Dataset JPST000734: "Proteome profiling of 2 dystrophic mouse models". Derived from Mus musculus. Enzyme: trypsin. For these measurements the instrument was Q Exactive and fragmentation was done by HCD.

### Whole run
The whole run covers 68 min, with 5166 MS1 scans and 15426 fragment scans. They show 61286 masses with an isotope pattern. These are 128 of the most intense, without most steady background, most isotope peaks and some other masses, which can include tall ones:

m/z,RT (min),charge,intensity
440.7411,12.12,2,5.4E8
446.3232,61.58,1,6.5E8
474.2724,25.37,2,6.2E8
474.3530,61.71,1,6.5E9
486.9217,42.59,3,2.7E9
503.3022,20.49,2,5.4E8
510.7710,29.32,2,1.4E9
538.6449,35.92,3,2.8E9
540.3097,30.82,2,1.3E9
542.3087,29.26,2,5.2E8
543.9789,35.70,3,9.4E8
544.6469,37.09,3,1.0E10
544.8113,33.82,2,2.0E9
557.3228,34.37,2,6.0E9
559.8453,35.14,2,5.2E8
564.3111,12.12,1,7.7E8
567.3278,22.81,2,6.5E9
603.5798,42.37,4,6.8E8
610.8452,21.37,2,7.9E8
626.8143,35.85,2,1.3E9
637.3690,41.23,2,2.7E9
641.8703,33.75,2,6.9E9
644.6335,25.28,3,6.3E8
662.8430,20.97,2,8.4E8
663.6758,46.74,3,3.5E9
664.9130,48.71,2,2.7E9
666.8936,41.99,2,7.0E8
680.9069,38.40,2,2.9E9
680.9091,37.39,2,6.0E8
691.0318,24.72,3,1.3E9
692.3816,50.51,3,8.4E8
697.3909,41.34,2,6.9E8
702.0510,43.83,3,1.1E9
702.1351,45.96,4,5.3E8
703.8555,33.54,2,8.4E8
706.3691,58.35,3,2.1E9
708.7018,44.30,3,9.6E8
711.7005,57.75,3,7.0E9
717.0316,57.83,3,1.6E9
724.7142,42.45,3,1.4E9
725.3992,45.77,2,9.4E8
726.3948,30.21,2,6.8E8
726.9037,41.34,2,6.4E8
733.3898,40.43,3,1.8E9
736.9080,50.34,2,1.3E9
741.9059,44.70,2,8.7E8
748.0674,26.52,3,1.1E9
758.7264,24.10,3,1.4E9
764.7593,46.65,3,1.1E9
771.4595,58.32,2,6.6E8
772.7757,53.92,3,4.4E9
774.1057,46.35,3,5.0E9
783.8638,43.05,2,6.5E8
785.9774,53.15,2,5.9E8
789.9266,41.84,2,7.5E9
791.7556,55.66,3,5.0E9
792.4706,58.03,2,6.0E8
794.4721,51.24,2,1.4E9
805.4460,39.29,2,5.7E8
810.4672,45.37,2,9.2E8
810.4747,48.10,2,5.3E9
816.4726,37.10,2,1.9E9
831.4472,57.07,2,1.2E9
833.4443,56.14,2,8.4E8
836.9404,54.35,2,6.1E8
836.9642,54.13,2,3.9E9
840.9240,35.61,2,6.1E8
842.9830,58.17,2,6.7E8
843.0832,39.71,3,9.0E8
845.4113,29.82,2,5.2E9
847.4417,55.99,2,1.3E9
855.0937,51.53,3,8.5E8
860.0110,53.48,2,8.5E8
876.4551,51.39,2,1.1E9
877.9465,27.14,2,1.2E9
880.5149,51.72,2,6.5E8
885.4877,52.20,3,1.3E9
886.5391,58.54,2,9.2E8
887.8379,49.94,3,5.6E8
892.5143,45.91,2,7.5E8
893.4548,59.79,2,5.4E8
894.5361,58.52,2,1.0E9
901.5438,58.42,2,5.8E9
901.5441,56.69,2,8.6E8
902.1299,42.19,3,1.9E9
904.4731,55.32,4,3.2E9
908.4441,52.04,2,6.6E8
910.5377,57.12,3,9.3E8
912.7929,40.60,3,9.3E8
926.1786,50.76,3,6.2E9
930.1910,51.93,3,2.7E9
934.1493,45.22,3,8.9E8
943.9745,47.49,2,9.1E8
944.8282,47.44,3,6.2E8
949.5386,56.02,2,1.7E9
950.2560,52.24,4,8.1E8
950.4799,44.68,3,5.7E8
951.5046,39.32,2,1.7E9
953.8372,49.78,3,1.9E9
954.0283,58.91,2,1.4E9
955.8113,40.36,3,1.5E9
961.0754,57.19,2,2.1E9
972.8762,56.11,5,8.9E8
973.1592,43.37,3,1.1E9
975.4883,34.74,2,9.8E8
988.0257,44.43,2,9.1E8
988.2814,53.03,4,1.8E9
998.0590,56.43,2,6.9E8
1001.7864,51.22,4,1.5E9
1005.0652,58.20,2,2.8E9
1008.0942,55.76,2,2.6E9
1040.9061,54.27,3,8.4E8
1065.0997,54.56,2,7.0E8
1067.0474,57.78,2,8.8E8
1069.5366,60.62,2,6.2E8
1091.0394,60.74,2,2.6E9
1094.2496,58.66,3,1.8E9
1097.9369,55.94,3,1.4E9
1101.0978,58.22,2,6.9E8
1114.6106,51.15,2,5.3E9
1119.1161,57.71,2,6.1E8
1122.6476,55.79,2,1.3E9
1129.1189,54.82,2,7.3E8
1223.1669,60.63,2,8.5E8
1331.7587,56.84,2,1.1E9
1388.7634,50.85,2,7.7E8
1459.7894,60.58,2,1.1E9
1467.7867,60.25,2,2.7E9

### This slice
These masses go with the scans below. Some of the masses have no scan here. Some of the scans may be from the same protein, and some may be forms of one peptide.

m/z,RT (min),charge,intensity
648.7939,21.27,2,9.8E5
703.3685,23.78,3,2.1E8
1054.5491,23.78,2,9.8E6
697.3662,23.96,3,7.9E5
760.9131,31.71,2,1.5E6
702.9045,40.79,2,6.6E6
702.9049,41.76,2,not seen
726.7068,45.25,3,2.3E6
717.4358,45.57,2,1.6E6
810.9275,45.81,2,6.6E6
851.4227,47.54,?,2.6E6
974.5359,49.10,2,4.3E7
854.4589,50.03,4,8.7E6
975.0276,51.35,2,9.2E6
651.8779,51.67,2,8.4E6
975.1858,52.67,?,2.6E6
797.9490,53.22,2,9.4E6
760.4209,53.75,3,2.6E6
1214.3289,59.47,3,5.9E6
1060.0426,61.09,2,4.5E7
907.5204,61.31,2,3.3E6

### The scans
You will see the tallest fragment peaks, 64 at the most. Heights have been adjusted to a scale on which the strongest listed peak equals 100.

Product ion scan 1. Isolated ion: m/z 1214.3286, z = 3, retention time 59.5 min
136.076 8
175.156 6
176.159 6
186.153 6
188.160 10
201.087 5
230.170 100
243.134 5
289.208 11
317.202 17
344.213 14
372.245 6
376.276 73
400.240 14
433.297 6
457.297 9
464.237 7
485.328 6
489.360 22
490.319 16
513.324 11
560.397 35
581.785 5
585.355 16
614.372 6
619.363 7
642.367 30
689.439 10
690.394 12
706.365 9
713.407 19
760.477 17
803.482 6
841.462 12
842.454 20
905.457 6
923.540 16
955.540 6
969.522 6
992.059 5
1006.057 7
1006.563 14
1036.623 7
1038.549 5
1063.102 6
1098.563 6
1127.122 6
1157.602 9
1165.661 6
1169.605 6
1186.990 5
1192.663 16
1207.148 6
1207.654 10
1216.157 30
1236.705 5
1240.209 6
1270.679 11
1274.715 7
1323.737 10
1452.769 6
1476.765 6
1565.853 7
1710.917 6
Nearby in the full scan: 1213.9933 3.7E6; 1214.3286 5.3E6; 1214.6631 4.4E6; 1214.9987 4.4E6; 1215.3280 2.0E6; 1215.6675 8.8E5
Fragment ions: 376.276 (y1); 489.360 (y2); 560.397 (y3); 689.439 (y4); 760.477 (y5); 923.540 (y6); 1036.623 (y7); 1165.661 (y8); 1236.705 (y9); 1323.737 (y10); 1452.769 (y11); 1565.853 (y12); 317.202 (b1); 464.237 (b2); 706.365 (b4); 905.457 (b6); 400.240 (b2-64); 513.324 (b3-64); 642.367 (b4-64); 713.407 (b5-64); 841.462 (b6-64); 969.522 (b7-64); 1098.563 (b8-64); 1169.605 (b9-64); 289.208 (a1); 1192.663 (p-64(3+)); 136.076 (Y immonium); 230.170 (cleaved tag)
Assignment: [+229.1629]-SM[+15.9949]LEAQQEALEELK[+229.1629]LESAELYAEAIK[+229.1629] picked at isotope +1 [95%]
Protein: Large ribosomal subunit protein mL40 (Mrpl40, Q9Z2Q5)

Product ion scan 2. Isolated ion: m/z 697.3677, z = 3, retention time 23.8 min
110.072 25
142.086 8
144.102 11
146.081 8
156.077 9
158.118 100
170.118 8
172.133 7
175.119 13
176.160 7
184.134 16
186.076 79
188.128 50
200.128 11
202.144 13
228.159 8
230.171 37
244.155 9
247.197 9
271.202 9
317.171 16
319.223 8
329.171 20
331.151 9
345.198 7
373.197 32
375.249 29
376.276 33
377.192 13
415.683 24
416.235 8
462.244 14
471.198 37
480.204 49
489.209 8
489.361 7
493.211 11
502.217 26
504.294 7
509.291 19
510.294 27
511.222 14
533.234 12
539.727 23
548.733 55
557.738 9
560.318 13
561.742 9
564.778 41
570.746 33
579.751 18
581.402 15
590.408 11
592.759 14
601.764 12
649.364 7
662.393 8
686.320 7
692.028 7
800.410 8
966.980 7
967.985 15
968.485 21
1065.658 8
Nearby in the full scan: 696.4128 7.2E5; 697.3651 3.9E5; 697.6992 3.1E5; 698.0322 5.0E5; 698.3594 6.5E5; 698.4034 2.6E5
Fragment ions: 376.276 (y1); 489.361 (y2); 590.408 (y3); 416.235 (b2); 564.778 (b9(2+)); 686.320 (b11(2+)); 800.410 (b6-17); 230.171 (cleaved tag)
Assignment: [+229.1629]-GETSGRVDD[-18.0106]NEETIK[+229.1629] [20%] or [+229.1629]-GETSGRVD[-18.0106]DNEETIK[+229.1629] [20%] or something unlisted [60%]
Too few site-determining ions to place the modification firmly.
Protein: Adenylate kinase isoenzyme 1 (Ak1, Q9R0Y5), if the peptide is right

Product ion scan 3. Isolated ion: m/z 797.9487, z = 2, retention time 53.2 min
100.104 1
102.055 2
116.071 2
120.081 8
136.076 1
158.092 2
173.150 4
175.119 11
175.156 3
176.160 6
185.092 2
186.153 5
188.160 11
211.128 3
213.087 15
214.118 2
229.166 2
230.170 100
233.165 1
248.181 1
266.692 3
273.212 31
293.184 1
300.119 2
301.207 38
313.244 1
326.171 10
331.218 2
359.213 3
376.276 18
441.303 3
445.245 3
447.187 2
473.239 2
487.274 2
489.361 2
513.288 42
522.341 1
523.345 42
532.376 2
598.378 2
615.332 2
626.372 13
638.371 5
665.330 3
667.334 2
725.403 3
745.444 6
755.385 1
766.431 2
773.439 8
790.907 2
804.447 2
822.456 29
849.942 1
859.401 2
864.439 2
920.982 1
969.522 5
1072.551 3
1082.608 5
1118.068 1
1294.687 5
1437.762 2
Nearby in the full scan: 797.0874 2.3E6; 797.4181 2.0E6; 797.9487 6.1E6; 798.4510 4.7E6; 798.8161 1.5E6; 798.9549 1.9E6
Fragment ions: 376.276 (y1); 523.345 (y2); 638.371 (y3); 725.403 (y4); 822.456 (y5); 969.522 (y6); 1082.608 (y7); 1294.687 (y9); 301.207 (b1); 513.288 (b3); 626.372 (b4); 773.439 (b5); 1072.551 (b8); 804.447 (y5-18); 273.212 (a1); 598.378 (a4); 745.444 (a5); 185.092 (internal PS); 213.087 (internal PD); 300.119 (internal PSD); 326.171 (internal PDL); 445.245 (internal LFPS); 447.187 (internal FPSD); 473.239 (internal PDLF); 120.081 (F immonium); 230.170 (cleaved tag)
Assignment: [+229.1629]-APDLFPSDFK[+229.1629] [99%]
Protein: Transcription initiation factor IIB (Gtf2b, P62915)

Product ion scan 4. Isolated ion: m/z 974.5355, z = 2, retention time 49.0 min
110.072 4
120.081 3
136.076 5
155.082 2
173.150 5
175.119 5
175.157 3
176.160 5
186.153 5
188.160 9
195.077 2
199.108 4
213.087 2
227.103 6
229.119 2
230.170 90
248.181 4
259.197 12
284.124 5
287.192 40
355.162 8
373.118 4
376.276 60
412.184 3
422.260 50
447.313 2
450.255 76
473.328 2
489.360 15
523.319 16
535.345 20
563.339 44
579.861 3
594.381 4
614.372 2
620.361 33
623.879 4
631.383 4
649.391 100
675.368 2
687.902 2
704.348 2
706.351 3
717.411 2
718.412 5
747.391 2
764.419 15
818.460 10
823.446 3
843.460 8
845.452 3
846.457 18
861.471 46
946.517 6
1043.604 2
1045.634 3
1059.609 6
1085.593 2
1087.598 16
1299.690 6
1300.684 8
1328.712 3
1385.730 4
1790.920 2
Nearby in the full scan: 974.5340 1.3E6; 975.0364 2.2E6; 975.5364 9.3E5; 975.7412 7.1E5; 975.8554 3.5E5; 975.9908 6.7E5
Fragment ions: 376.276 (y1); 489.360 (y2); 649.391 (y3); 764.419 (y4); 861.471 (y5); 1328.712 (y9); 1385.730 (y10); 287.192 (b1); 450.255 (b2); 563.339 (b3); 620.361 (b4); 717.411 (b5); 846.457 (b6); 1087.598 (b8); 1299.690 (b10); 631.383 (y3-18); 747.391 (y4-17); 843.460 (y5-18); 1085.593 (y7-17); 259.197 (a1); 422.260 (a2); 535.345 (a3); 818.460 (a6); 1059.609 (a8); 155.082 (internal GP); 199.108 (internal PE-28); 213.087 (internal PD); 227.103 (internal PE); 284.124 (internal GPE); 355.162 (internal PEQ); 373.118 (internal PDC[+57.0215]); 412.184 (internal GPEQ); 136.076 (Y immonium); 230.170 (cleaved tag); 1300.684 (b10 iso1)
Assignment: [+229.1629]-GYLGPEQLPDC[+57.0215]LK[+229.1629] [99%]
Protein: Malate dehydrogenase, mitochondrial (Mdh2, P08249)

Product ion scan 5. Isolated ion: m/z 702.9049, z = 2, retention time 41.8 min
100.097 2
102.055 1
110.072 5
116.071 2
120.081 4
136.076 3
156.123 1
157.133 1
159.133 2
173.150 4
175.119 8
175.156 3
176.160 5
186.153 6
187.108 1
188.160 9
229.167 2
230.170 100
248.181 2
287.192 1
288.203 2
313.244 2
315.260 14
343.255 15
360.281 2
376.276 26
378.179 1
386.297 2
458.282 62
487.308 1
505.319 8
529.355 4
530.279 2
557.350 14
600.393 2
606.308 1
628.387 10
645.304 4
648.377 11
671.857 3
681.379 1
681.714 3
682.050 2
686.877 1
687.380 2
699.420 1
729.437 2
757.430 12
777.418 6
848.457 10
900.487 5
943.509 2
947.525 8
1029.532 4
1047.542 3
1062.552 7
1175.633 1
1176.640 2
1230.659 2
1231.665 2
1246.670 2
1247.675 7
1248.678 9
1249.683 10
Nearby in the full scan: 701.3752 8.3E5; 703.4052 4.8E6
Fragment ions: 376.276 (y1); 505.319 (y2); 648.377 (y3); 777.418 (y4); 848.457 (y5); 947.525 (y6); 1062.552 (y7); 343.255 (b1); 458.282 (b2); 557.350 (b3); 628.387 (b4); 757.430 (b5); 900.487 (b6); 1029.532 (b7); 487.308 (y2-18); 315.260 (a1); 529.355 (a3); 600.393 (a4); 729.437 (a5); 102.055 (E immonium); 230.170 (cleaved tag)
Assignment: [+229.1629]-IDVAEE[+14.0157]EK[+229.1629] [90%]
Protein: Troponin I, fast skeletal muscle (Tnni2, P13412)

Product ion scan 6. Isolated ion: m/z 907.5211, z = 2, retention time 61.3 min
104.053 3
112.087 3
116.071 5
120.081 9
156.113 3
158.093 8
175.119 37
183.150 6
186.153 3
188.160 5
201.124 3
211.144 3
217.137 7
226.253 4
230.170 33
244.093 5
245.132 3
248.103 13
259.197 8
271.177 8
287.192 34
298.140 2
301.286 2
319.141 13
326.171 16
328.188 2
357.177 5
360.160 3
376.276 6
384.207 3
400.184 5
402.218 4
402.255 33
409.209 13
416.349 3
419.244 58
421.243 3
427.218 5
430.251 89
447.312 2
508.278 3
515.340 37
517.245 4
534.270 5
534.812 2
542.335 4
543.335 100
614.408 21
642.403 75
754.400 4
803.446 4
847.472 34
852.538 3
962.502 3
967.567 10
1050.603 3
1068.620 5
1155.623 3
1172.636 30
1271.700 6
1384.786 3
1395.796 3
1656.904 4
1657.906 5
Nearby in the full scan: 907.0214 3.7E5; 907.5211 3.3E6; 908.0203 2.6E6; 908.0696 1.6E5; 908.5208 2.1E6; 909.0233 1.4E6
Fragment ions: 175.119 (y1); 419.244 (y3); 534.270 (y4); 847.472 (y7); 962.502 (y8); 1172.636 (y10); 1271.700 (y11); 1384.786 (y12); 287.192 (b1); 430.251 (b2); 543.335 (b3); 642.403 (b4); 852.538 (b6); 967.567 (b7); 1068.620 (b8); 1395.796 (b11); 158.093 (y1-17); 271.177 (y2-17); 402.218 (y3-17); 517.245 (y4-17); 1050.603 (b8-18); 259.197 (a1); 402.255 (a2); 515.340 (a3); 614.408 (a4); 183.150 (internal PL-28); 201.124 (internal TV); 211.144 (internal PL); 217.137 (internal ML-28); 245.132 (internal ML); 326.171 (internal PLD); 328.188 (internal VLD); 360.160 (internal LDM); 427.218 (internal PLDT); 104.053 (M immonium); 112.087 (R-17 immonium); 230.170 (cleaved tag)
Assignment: [+229.1629]-GE[+14.0157]LVPLDTVLDMLR [90%]
Protein: Adenylate kinase isoenzyme 1 (Ak1, Q9R0Y5)

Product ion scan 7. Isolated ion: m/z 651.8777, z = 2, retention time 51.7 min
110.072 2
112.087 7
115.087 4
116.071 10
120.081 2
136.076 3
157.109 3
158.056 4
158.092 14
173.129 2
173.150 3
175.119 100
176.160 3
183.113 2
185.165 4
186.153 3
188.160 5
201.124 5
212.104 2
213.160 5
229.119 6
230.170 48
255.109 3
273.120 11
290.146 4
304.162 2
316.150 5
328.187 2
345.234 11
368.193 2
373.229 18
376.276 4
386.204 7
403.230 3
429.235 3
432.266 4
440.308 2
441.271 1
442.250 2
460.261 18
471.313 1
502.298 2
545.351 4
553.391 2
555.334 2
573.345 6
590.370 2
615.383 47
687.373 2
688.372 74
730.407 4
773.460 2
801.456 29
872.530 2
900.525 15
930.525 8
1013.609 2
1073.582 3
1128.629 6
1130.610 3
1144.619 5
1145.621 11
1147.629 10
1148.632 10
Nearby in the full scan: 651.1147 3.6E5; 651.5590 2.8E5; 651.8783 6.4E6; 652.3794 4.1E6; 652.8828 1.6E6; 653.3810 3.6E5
Fragment ions: 175.119 (y1); 290.146 (y2); 403.230 (y3); 502.298 (y4); 615.383 (y5); 730.407 (y6); 930.525 (y8); 373.229 (b1); 460.261 (b2); 573.345 (b3); 688.372 (b4); 801.456 (b5); 900.525 (b6); 1013.609 (b7); 1128.629 (b8); 157.109 (y1-18); 158.092 (y1-17); 273.120 (y2-17); 386.204 (y3-17); 442.250 (b2-18); 555.334 (b3-18); 345.234 (a1); 432.266 (a2); 545.351 (a3); 773.460 (a5); 872.530 (a6); 173.129 (internal SI-28); 183.113 (internal SI-18); 185.165 (internal LV-28); 201.124 (internal SI); 213.160 (internal LV); 229.119 (internal ID); 316.150 (internal SID); 328.187 (internal DLV); 429.235 (internal SIDL); 441.271 (internal IDLV); 112.087 (R-17 immonium); 230.170 (cleaved tag)
Assignment: [+229.1629]-E[+14.0157]SIDLVLDR [90%]
Protein: Tubulin alpha-8 chain (Tuba8, Q9JJZ2)

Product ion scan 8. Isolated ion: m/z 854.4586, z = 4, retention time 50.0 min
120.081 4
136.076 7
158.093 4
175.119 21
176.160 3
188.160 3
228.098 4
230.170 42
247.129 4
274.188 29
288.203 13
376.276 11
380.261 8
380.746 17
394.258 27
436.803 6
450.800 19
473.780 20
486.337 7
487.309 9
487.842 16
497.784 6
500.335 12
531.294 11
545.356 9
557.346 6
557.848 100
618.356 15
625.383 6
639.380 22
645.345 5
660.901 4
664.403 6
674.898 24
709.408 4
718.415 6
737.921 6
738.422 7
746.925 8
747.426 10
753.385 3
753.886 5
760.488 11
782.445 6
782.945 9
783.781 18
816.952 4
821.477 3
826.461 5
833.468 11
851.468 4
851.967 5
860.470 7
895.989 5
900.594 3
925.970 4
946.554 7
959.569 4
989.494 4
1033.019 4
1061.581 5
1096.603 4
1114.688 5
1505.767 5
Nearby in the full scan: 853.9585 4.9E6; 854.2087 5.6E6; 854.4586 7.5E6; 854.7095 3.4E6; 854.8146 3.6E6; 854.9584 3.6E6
Fragment ions: 175.119 (y1); 274.188 (y2); 760.488 (y4); 380.746 (y4(2+)); 946.554 (y6); 473.780 (y6(2+)); 1061.581 (y7); 531.294 (y7(2+)); 645.345 (y9(2+)); 1505.767 (y11); 753.385 (y11(2+)); 989.494 (y17(2+)); 1033.019 (y18(2+)); 394.258 (b3(2+)); 900.594 (b4); 450.800 (b4(2+)); 500.335 (b5(2+)); 1114.688 (b6); 557.848 (b6(2+)); 639.380 (b7(2+)); 674.898 (b8(2+)); 718.415 (b9(2+)); 746.925 (b10(2+)); 782.445 (b11(2+)); 158.093 (y1-17); 709.408 (b9-18(2+)); 737.921 (b10-18(2+)); 816.952 (b12-18(2+)); 860.470 (b13-18(2+)); 895.989 (b14-18(2+)); 487.309 (internal K[+229.1629]E); 136.076 (Y immonium); 230.170 (cleaved tag); 738.422 (b10-18(2+) iso1); 747.426 (b10(2+) iso1); 753.886 (y11(2+) iso1); 782.945 (b11(2+) iso1)
Assignment: [+229.1629]-AK[+229.1629]ELVDYASGASSAVSELDDADK[+229.1629]EVR picked at isotope +2 [99%]
Protein: Uncharacterized protein C4orf54 homolog (E0CYV9)

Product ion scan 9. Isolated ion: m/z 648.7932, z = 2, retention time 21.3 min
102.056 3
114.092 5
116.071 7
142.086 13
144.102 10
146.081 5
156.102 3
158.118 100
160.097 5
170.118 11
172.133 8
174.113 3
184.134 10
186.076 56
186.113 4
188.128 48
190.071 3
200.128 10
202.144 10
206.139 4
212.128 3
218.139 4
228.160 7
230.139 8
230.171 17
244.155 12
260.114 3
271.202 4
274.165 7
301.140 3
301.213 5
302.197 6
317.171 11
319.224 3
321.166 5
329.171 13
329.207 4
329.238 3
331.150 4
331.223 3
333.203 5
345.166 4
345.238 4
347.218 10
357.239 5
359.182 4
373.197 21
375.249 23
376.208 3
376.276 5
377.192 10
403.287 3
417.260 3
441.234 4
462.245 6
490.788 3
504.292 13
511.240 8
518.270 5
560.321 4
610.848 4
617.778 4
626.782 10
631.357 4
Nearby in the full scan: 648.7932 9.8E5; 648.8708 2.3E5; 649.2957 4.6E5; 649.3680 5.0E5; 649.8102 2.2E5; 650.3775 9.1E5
Fragment ions: none
Assignment: no peptide assigned

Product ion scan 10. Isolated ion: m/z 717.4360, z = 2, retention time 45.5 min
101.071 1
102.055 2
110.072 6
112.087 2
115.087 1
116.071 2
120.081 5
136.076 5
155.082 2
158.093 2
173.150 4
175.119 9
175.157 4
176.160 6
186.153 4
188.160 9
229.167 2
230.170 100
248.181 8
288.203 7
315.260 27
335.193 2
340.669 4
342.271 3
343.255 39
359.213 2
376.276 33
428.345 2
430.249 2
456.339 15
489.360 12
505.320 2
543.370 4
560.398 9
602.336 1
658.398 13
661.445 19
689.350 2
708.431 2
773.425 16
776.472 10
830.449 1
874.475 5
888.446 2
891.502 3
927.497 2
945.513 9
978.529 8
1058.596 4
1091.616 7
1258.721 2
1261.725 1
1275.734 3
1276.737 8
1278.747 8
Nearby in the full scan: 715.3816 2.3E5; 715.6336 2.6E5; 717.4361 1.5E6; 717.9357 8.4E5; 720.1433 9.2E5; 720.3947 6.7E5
Fragment ions: 376.276 (y1); 489.360 (y2); 560.398 (y3); 661.445 (y4); 776.472 (y5); 891.502 (y6); 978.529 (y7); 1091.616 (y8); 343.255 (b1); 456.339 (b2); 543.370 (b3); 658.398 (b4); 773.425 (b5); 874.475 (b6); 945.513 (b7); 1058.596 (b8); 927.497 (b7-18); 315.260 (a1); 428.345 (a2); 708.431 (p-18(2+)); 230.170 (cleaved tag)
Assignment: [+229.1629]-ILSDDTALK[+229.1629] [99%]
Protein: UV excision repair protein RAD23 homolog B (Rad23b, P54728)

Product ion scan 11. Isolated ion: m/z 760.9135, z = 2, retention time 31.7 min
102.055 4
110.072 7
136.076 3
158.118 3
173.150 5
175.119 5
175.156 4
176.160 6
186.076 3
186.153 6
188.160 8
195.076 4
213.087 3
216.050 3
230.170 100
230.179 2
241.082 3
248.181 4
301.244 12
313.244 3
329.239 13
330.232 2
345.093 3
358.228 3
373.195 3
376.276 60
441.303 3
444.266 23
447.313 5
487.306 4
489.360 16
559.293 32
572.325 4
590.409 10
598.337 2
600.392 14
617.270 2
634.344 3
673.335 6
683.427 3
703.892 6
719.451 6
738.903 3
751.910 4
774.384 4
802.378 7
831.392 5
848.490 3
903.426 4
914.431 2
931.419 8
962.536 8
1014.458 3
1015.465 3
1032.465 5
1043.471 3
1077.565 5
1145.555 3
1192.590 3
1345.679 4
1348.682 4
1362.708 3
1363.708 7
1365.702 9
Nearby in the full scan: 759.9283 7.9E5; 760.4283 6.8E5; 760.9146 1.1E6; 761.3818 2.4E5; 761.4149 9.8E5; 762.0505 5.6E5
Fragment ions: 376.276 (y1); 489.360 (y2); 590.409 (y3); 719.451 (y4); 848.490 (y5); 962.536 (y6); 1077.565 (y7); 1192.590 (y8); 329.239 (b1); 444.266 (b2); 559.293 (b3); 673.335 (b4); 802.378 (b5); 931.419 (b6); 1032.465 (b7); 1145.555 (b8); 1014.458 (b7-18); 301.244 (a1); 774.384 (a5); 903.426 (a6); 751.910 (p-18(2+)); 102.055 (E immonium); 230.170 (cleaved tag); 1015.465 (b7-18 iso1)
Assignment: [+229.1629]-VDDNEETIK[+229.1629] [99%]
Protein: Adenylate kinase isoenzyme 1 (Ak1, Q9R0Y5)

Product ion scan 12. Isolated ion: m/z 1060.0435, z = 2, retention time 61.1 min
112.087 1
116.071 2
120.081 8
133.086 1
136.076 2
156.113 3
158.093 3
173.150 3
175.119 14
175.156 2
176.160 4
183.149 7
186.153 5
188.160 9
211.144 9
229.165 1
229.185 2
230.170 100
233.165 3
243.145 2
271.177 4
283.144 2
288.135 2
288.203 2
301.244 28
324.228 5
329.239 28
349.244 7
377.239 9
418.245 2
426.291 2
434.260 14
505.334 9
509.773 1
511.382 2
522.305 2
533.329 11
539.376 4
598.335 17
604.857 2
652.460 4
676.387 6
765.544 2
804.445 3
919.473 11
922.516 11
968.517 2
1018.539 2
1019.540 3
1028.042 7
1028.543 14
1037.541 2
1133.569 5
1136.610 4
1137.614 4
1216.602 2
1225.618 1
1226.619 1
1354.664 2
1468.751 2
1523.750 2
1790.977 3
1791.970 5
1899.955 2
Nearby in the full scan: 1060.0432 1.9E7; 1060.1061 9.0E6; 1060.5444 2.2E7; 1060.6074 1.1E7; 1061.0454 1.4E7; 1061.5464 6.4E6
Fragment ions: 175.119 (y1); 288.203 (y2); 522.305 (y4); 377.239 (b1); 434.260 (b2); 533.329 (b3); 676.387 (b4); 804.445 (b5); 919.473 (b6); 1018.539 (b7); 1133.569 (b8); 158.093 (y1-17); 271.177 (y2-17); 418.245 (y3-17); 922.516 (y8-64); 1037.541 (y9-64); 1136.610 (y10-64); 1216.602 (b9-64); 349.244 (a1); 505.334 (a3); 1028.042 (p-64(2+)); 112.087 (R-17 immonium); 120.081 (F immonium); 230.170 (cleaved tag); 1028.543 (p-64(2+) iso1); 1137.614 (y10-64 iso1)
Assignment: [+229.1629]-FGVE[+14.0157]QDVDM[+15.9949]VFASFIR [90%]
Protein: Pyruvate kinase PKM (Pkm, P52480)

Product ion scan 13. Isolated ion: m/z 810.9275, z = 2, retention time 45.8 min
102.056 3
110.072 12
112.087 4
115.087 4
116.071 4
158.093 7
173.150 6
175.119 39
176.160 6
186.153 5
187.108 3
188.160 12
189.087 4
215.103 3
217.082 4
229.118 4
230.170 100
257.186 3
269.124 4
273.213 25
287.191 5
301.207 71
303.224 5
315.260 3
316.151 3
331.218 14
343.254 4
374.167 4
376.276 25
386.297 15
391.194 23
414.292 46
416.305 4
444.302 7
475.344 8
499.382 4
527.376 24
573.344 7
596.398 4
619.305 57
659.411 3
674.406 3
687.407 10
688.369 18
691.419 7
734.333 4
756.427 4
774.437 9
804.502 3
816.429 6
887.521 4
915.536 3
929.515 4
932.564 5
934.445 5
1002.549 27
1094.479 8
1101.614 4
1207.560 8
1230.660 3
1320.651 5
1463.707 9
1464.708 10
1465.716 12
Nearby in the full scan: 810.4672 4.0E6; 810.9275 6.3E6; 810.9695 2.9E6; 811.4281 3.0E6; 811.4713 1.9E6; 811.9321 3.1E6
Fragment ions: 175.119 (y1); 391.194 (y3); 619.305 (y5); 734.333 (y6); 934.445 (y8); 1094.479 (y9); 1207.560 (y10); 1320.651 (y11); 301.207 (b1); 414.292 (b2); 527.376 (b3); 687.407 (b4); 774.437 (b5); 887.521 (b6); 1002.549 (b7); 1101.614 (b8); 1230.660 (b9); 158.093 (y1-17); 374.167 (y3-17); 756.427 (b5-18); 273.213 (a1); 386.297 (a2); 499.382 (a3); 659.411 (a4); 187.108 (internal DV-28); 189.087 (internal ES-28); 215.103 (internal DV); 217.082 (internal ES); 229.118 (internal ID); 316.151 (internal SID); 102.056 (E immonium); 112.087 (R-17 immonium); 230.170 (cleaved tag)
Assignment: [+229.1629]-AIIC[+57.0215]SIDVESER [99%]
Protein: Supervillin (Svil, Q8K4L3)

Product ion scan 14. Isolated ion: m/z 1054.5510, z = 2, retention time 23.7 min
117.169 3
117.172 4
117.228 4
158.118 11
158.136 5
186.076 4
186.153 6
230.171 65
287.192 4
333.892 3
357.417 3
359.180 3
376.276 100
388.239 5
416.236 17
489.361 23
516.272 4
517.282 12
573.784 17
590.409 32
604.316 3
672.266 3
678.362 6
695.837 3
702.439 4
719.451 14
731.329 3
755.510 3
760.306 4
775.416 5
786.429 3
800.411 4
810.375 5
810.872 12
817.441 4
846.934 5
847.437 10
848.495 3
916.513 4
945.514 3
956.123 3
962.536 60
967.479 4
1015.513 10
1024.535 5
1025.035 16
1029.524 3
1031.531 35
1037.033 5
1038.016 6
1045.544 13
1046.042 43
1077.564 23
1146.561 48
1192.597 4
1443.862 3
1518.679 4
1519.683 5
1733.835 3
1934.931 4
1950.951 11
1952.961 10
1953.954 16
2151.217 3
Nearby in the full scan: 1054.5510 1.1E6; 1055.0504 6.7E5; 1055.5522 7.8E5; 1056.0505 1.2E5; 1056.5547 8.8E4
Compared with scan 11, this peptide measures about 587.27 Da heavier. The peaks in common include that scan's y1, y2, y3, y4, y5, y6, y7 and y8. Shifted by that mass: that scan's b1 to 916.513 (b7 here), b2 to 1031.531 (b8 here), b3 to 1146.561 (b9 here), b6 to 1518.679 (b12 here).
Fragment ions: 376.276 (y1); 489.361 (y2); 590.409 (y3); 719.451 (y4); 848.495 (y5); 962.536 (y6); 1077.564 (y7); 1192.597 (y8); 846.934 (y13(2+)); 287.192 (b1); 416.236 (b2); 517.282 (b3); 604.316 (b4); 817.441 (b6); 916.513 (b7); 1031.531 (b8); 516.272 (b8(2+)); 1146.561 (b9); 573.784 (b9(2+)); 1518.679 (b12); 810.375 (b13(2+)); 945.514 (y6-17); 800.411 (b6-17); 388.239 (a2); 1045.544 (p-18(2+)); 1046.042 (p-17(2+)); 230.171 (cleaved tag); 1519.683 (b12 iso1)
Assignment: [+229.1629]-GETSGRVDDNEETIK[+229.1629] [99%]
Protein: Adenylate kinase isoenzyme 1 (Ak1, Q9R0Y5)

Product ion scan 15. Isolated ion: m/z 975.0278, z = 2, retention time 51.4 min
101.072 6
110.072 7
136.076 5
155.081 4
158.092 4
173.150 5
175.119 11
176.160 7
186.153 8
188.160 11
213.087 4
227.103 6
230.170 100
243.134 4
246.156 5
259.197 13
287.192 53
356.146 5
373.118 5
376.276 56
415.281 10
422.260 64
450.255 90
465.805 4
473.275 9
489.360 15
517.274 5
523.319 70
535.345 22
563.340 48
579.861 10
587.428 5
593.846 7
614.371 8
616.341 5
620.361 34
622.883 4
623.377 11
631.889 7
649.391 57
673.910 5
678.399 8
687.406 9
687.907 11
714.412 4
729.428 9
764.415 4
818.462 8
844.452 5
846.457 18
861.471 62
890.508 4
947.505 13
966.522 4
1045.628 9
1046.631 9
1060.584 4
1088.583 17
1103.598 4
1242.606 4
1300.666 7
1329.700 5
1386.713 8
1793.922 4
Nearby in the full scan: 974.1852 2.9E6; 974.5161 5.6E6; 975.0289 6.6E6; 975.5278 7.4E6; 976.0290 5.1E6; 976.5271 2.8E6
Against scan 4, this peptide measures about 0.98 Da heavier. Shared peaks include that scan's b3, b4, b6, y1, y2, y3, y4 and y5. Moved by the same mass: scan 4's b8 to 1088.583, b10 to 1300.666, y9 to 1329.700, y10 to 1386.713.
Fragment ions: 376.276 (y1); 489.360 (y2); 649.391 (y3); 764.415 (y4); 861.471 (y5); 1103.598 (y7); 1329.700 (y9); 1386.713 (y10); 287.192 (b1); 450.255 (b2); 563.340 (b3); 620.361 (b4); 846.457 (b6); 1088.583 (b8); 1300.666 (b10); 844.452 (y5-17); 259.197 (a1); 422.260 (a2); 535.345 (a3); 818.462 (a6); 1060.584 (a8); 966.522 (p-17(2+)); 155.081 (internal GP); 213.087 (internal PD); 227.103 (internal PE); 243.134 (internal Q[+0.9840]L); 356.146 (internal PEQ[+0.9840]); 373.118 (internal PDC[+57.0215]); 136.076 (Y immonium); 230.170 (cleaved tag)
Assignment: [+229.1629]-GYLGPEQ[+0.9840]LPDC[+57.0215]LK[+229.1629] [95%]
Protein: Malate dehydrogenase, mitochondrial (Mdh2, P08249)

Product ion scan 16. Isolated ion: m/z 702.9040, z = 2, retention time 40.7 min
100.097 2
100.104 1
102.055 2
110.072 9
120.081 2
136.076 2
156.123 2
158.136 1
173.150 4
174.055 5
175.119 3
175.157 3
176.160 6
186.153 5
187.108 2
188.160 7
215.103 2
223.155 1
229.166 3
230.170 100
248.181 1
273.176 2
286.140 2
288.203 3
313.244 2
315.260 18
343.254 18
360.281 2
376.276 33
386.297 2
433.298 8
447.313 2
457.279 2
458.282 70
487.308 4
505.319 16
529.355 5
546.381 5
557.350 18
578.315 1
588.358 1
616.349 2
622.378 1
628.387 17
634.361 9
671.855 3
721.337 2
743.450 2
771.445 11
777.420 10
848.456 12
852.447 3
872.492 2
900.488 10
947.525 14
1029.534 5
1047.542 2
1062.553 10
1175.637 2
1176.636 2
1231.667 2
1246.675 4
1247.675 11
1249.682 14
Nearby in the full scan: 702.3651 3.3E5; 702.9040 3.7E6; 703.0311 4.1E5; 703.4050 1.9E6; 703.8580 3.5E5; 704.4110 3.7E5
Same precursor as scan 5. A modification may sit on another residue here, which would move the fragments between the two sites. Recurring here: scan 5's b6, b7, y1, y2, y4, y5, y6 and y7.
Fragment ions: 376.276 (y1); 505.319 (y2); 634.361 (y3); 777.420 (y4); 848.456 (y5); 947.525 (y6); 1062.553 (y7); 343.254 (b1); 458.282 (b2); 557.350 (b3); 628.387 (b4); 771.445 (b5); 900.488 (b6); 1029.534 (b7); 487.308 (y2-18); 616.349 (y3-18); 315.260 (a1); 529.355 (a3); 743.450 (a5); 872.492 (a6); 187.108 (internal DV-28); 215.103 (internal DV); 286.140 (internal DVA); 102.055 (E immonium); 230.170 (cleaved tag)
Assignment: [+229.1629]-IDVAE[+14.0157]EEK[+229.1629] [90%]
Protein: Troponin I, fast skeletal muscle (Tnni2, P13412)

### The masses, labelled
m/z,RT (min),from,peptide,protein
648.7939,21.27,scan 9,unlabelled,-
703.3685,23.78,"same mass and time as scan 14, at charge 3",[+229.1629]-GETSGRVDDNEETIK[+229.1629],Ak1
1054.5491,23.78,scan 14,[+229.1629]-GETSGRVDDNEETIK[+229.1629],Ak1
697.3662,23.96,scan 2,[+229.1629]-GETSGRVDD[-18.0106]NEETIK[+229.1629] (only a guess),"Ak1, if the peptide is right"
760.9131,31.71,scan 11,[+229.1629]-VDDNEETIK[+229.1629],Ak1
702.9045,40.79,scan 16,[+229.1629]-IDVAE[+14.0157]EEK[+229.1629],Tnni2
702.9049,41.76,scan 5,[+229.1629]-IDVAEE[+14.0157]EK[+229.1629],Tnni2
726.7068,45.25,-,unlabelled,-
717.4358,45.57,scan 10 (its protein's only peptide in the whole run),[+229.1629]-ILSDDTALK[+229.1629],Rad23b (rests on one peptide)
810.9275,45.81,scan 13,[+229.1629]-AIIC[+57.0215]SIDVESER,Svil
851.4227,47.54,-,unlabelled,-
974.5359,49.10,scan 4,[+229.1629]-GYLGPEQLPDC[+57.0215]LK[+229.1629],Mdh2
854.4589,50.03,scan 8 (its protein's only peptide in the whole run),[+229.1629]-AK[+229.1629]ELVDYASGASSAVSELDDADK[+229.1629]EVR picked at isotope +2,Uncharacterized protein C4orf54 homolog (E0CYV9) (rests on one peptide)
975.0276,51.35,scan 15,[+229.1629]-GYLGPEQ[+0.9840]LPDC[+57.0215]LK[+229.1629],Mdh2
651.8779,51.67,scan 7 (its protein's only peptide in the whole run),[+229.1629]-E[+14.0157]SIDLVLDR,Tuba8 (rests on one peptide)
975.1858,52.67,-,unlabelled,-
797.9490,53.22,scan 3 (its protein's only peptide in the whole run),[+229.1629]-APDLFPSDFK[+229.1629],Gtf2b (rests on one peptide)
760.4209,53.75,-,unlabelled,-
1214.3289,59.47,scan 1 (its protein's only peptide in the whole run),[+229.1629]-SM[+15.9949]LEAQQEALEELK[+229.1629]LESAELYAEAIK[+229.1629] picked at isotope +1,Mrpl40 (rests on one peptide)
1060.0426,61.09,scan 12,[+229.1629]-FGVE[+14.0157]QDVDM[+15.9949]VFASFIR,Pkm
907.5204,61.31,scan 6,[+229.1629]-GE[+14.0157]LVPLDTVLDMLR,Ak1

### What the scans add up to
- Scans 6, 11 and 14: 3 peptides of Adenylate kinase isoenzyme 1 (Ak1, Q9R0Y5). These scans cover residues 64-77 and 133-147 of its 194 residues. Scan 2 may belong here too.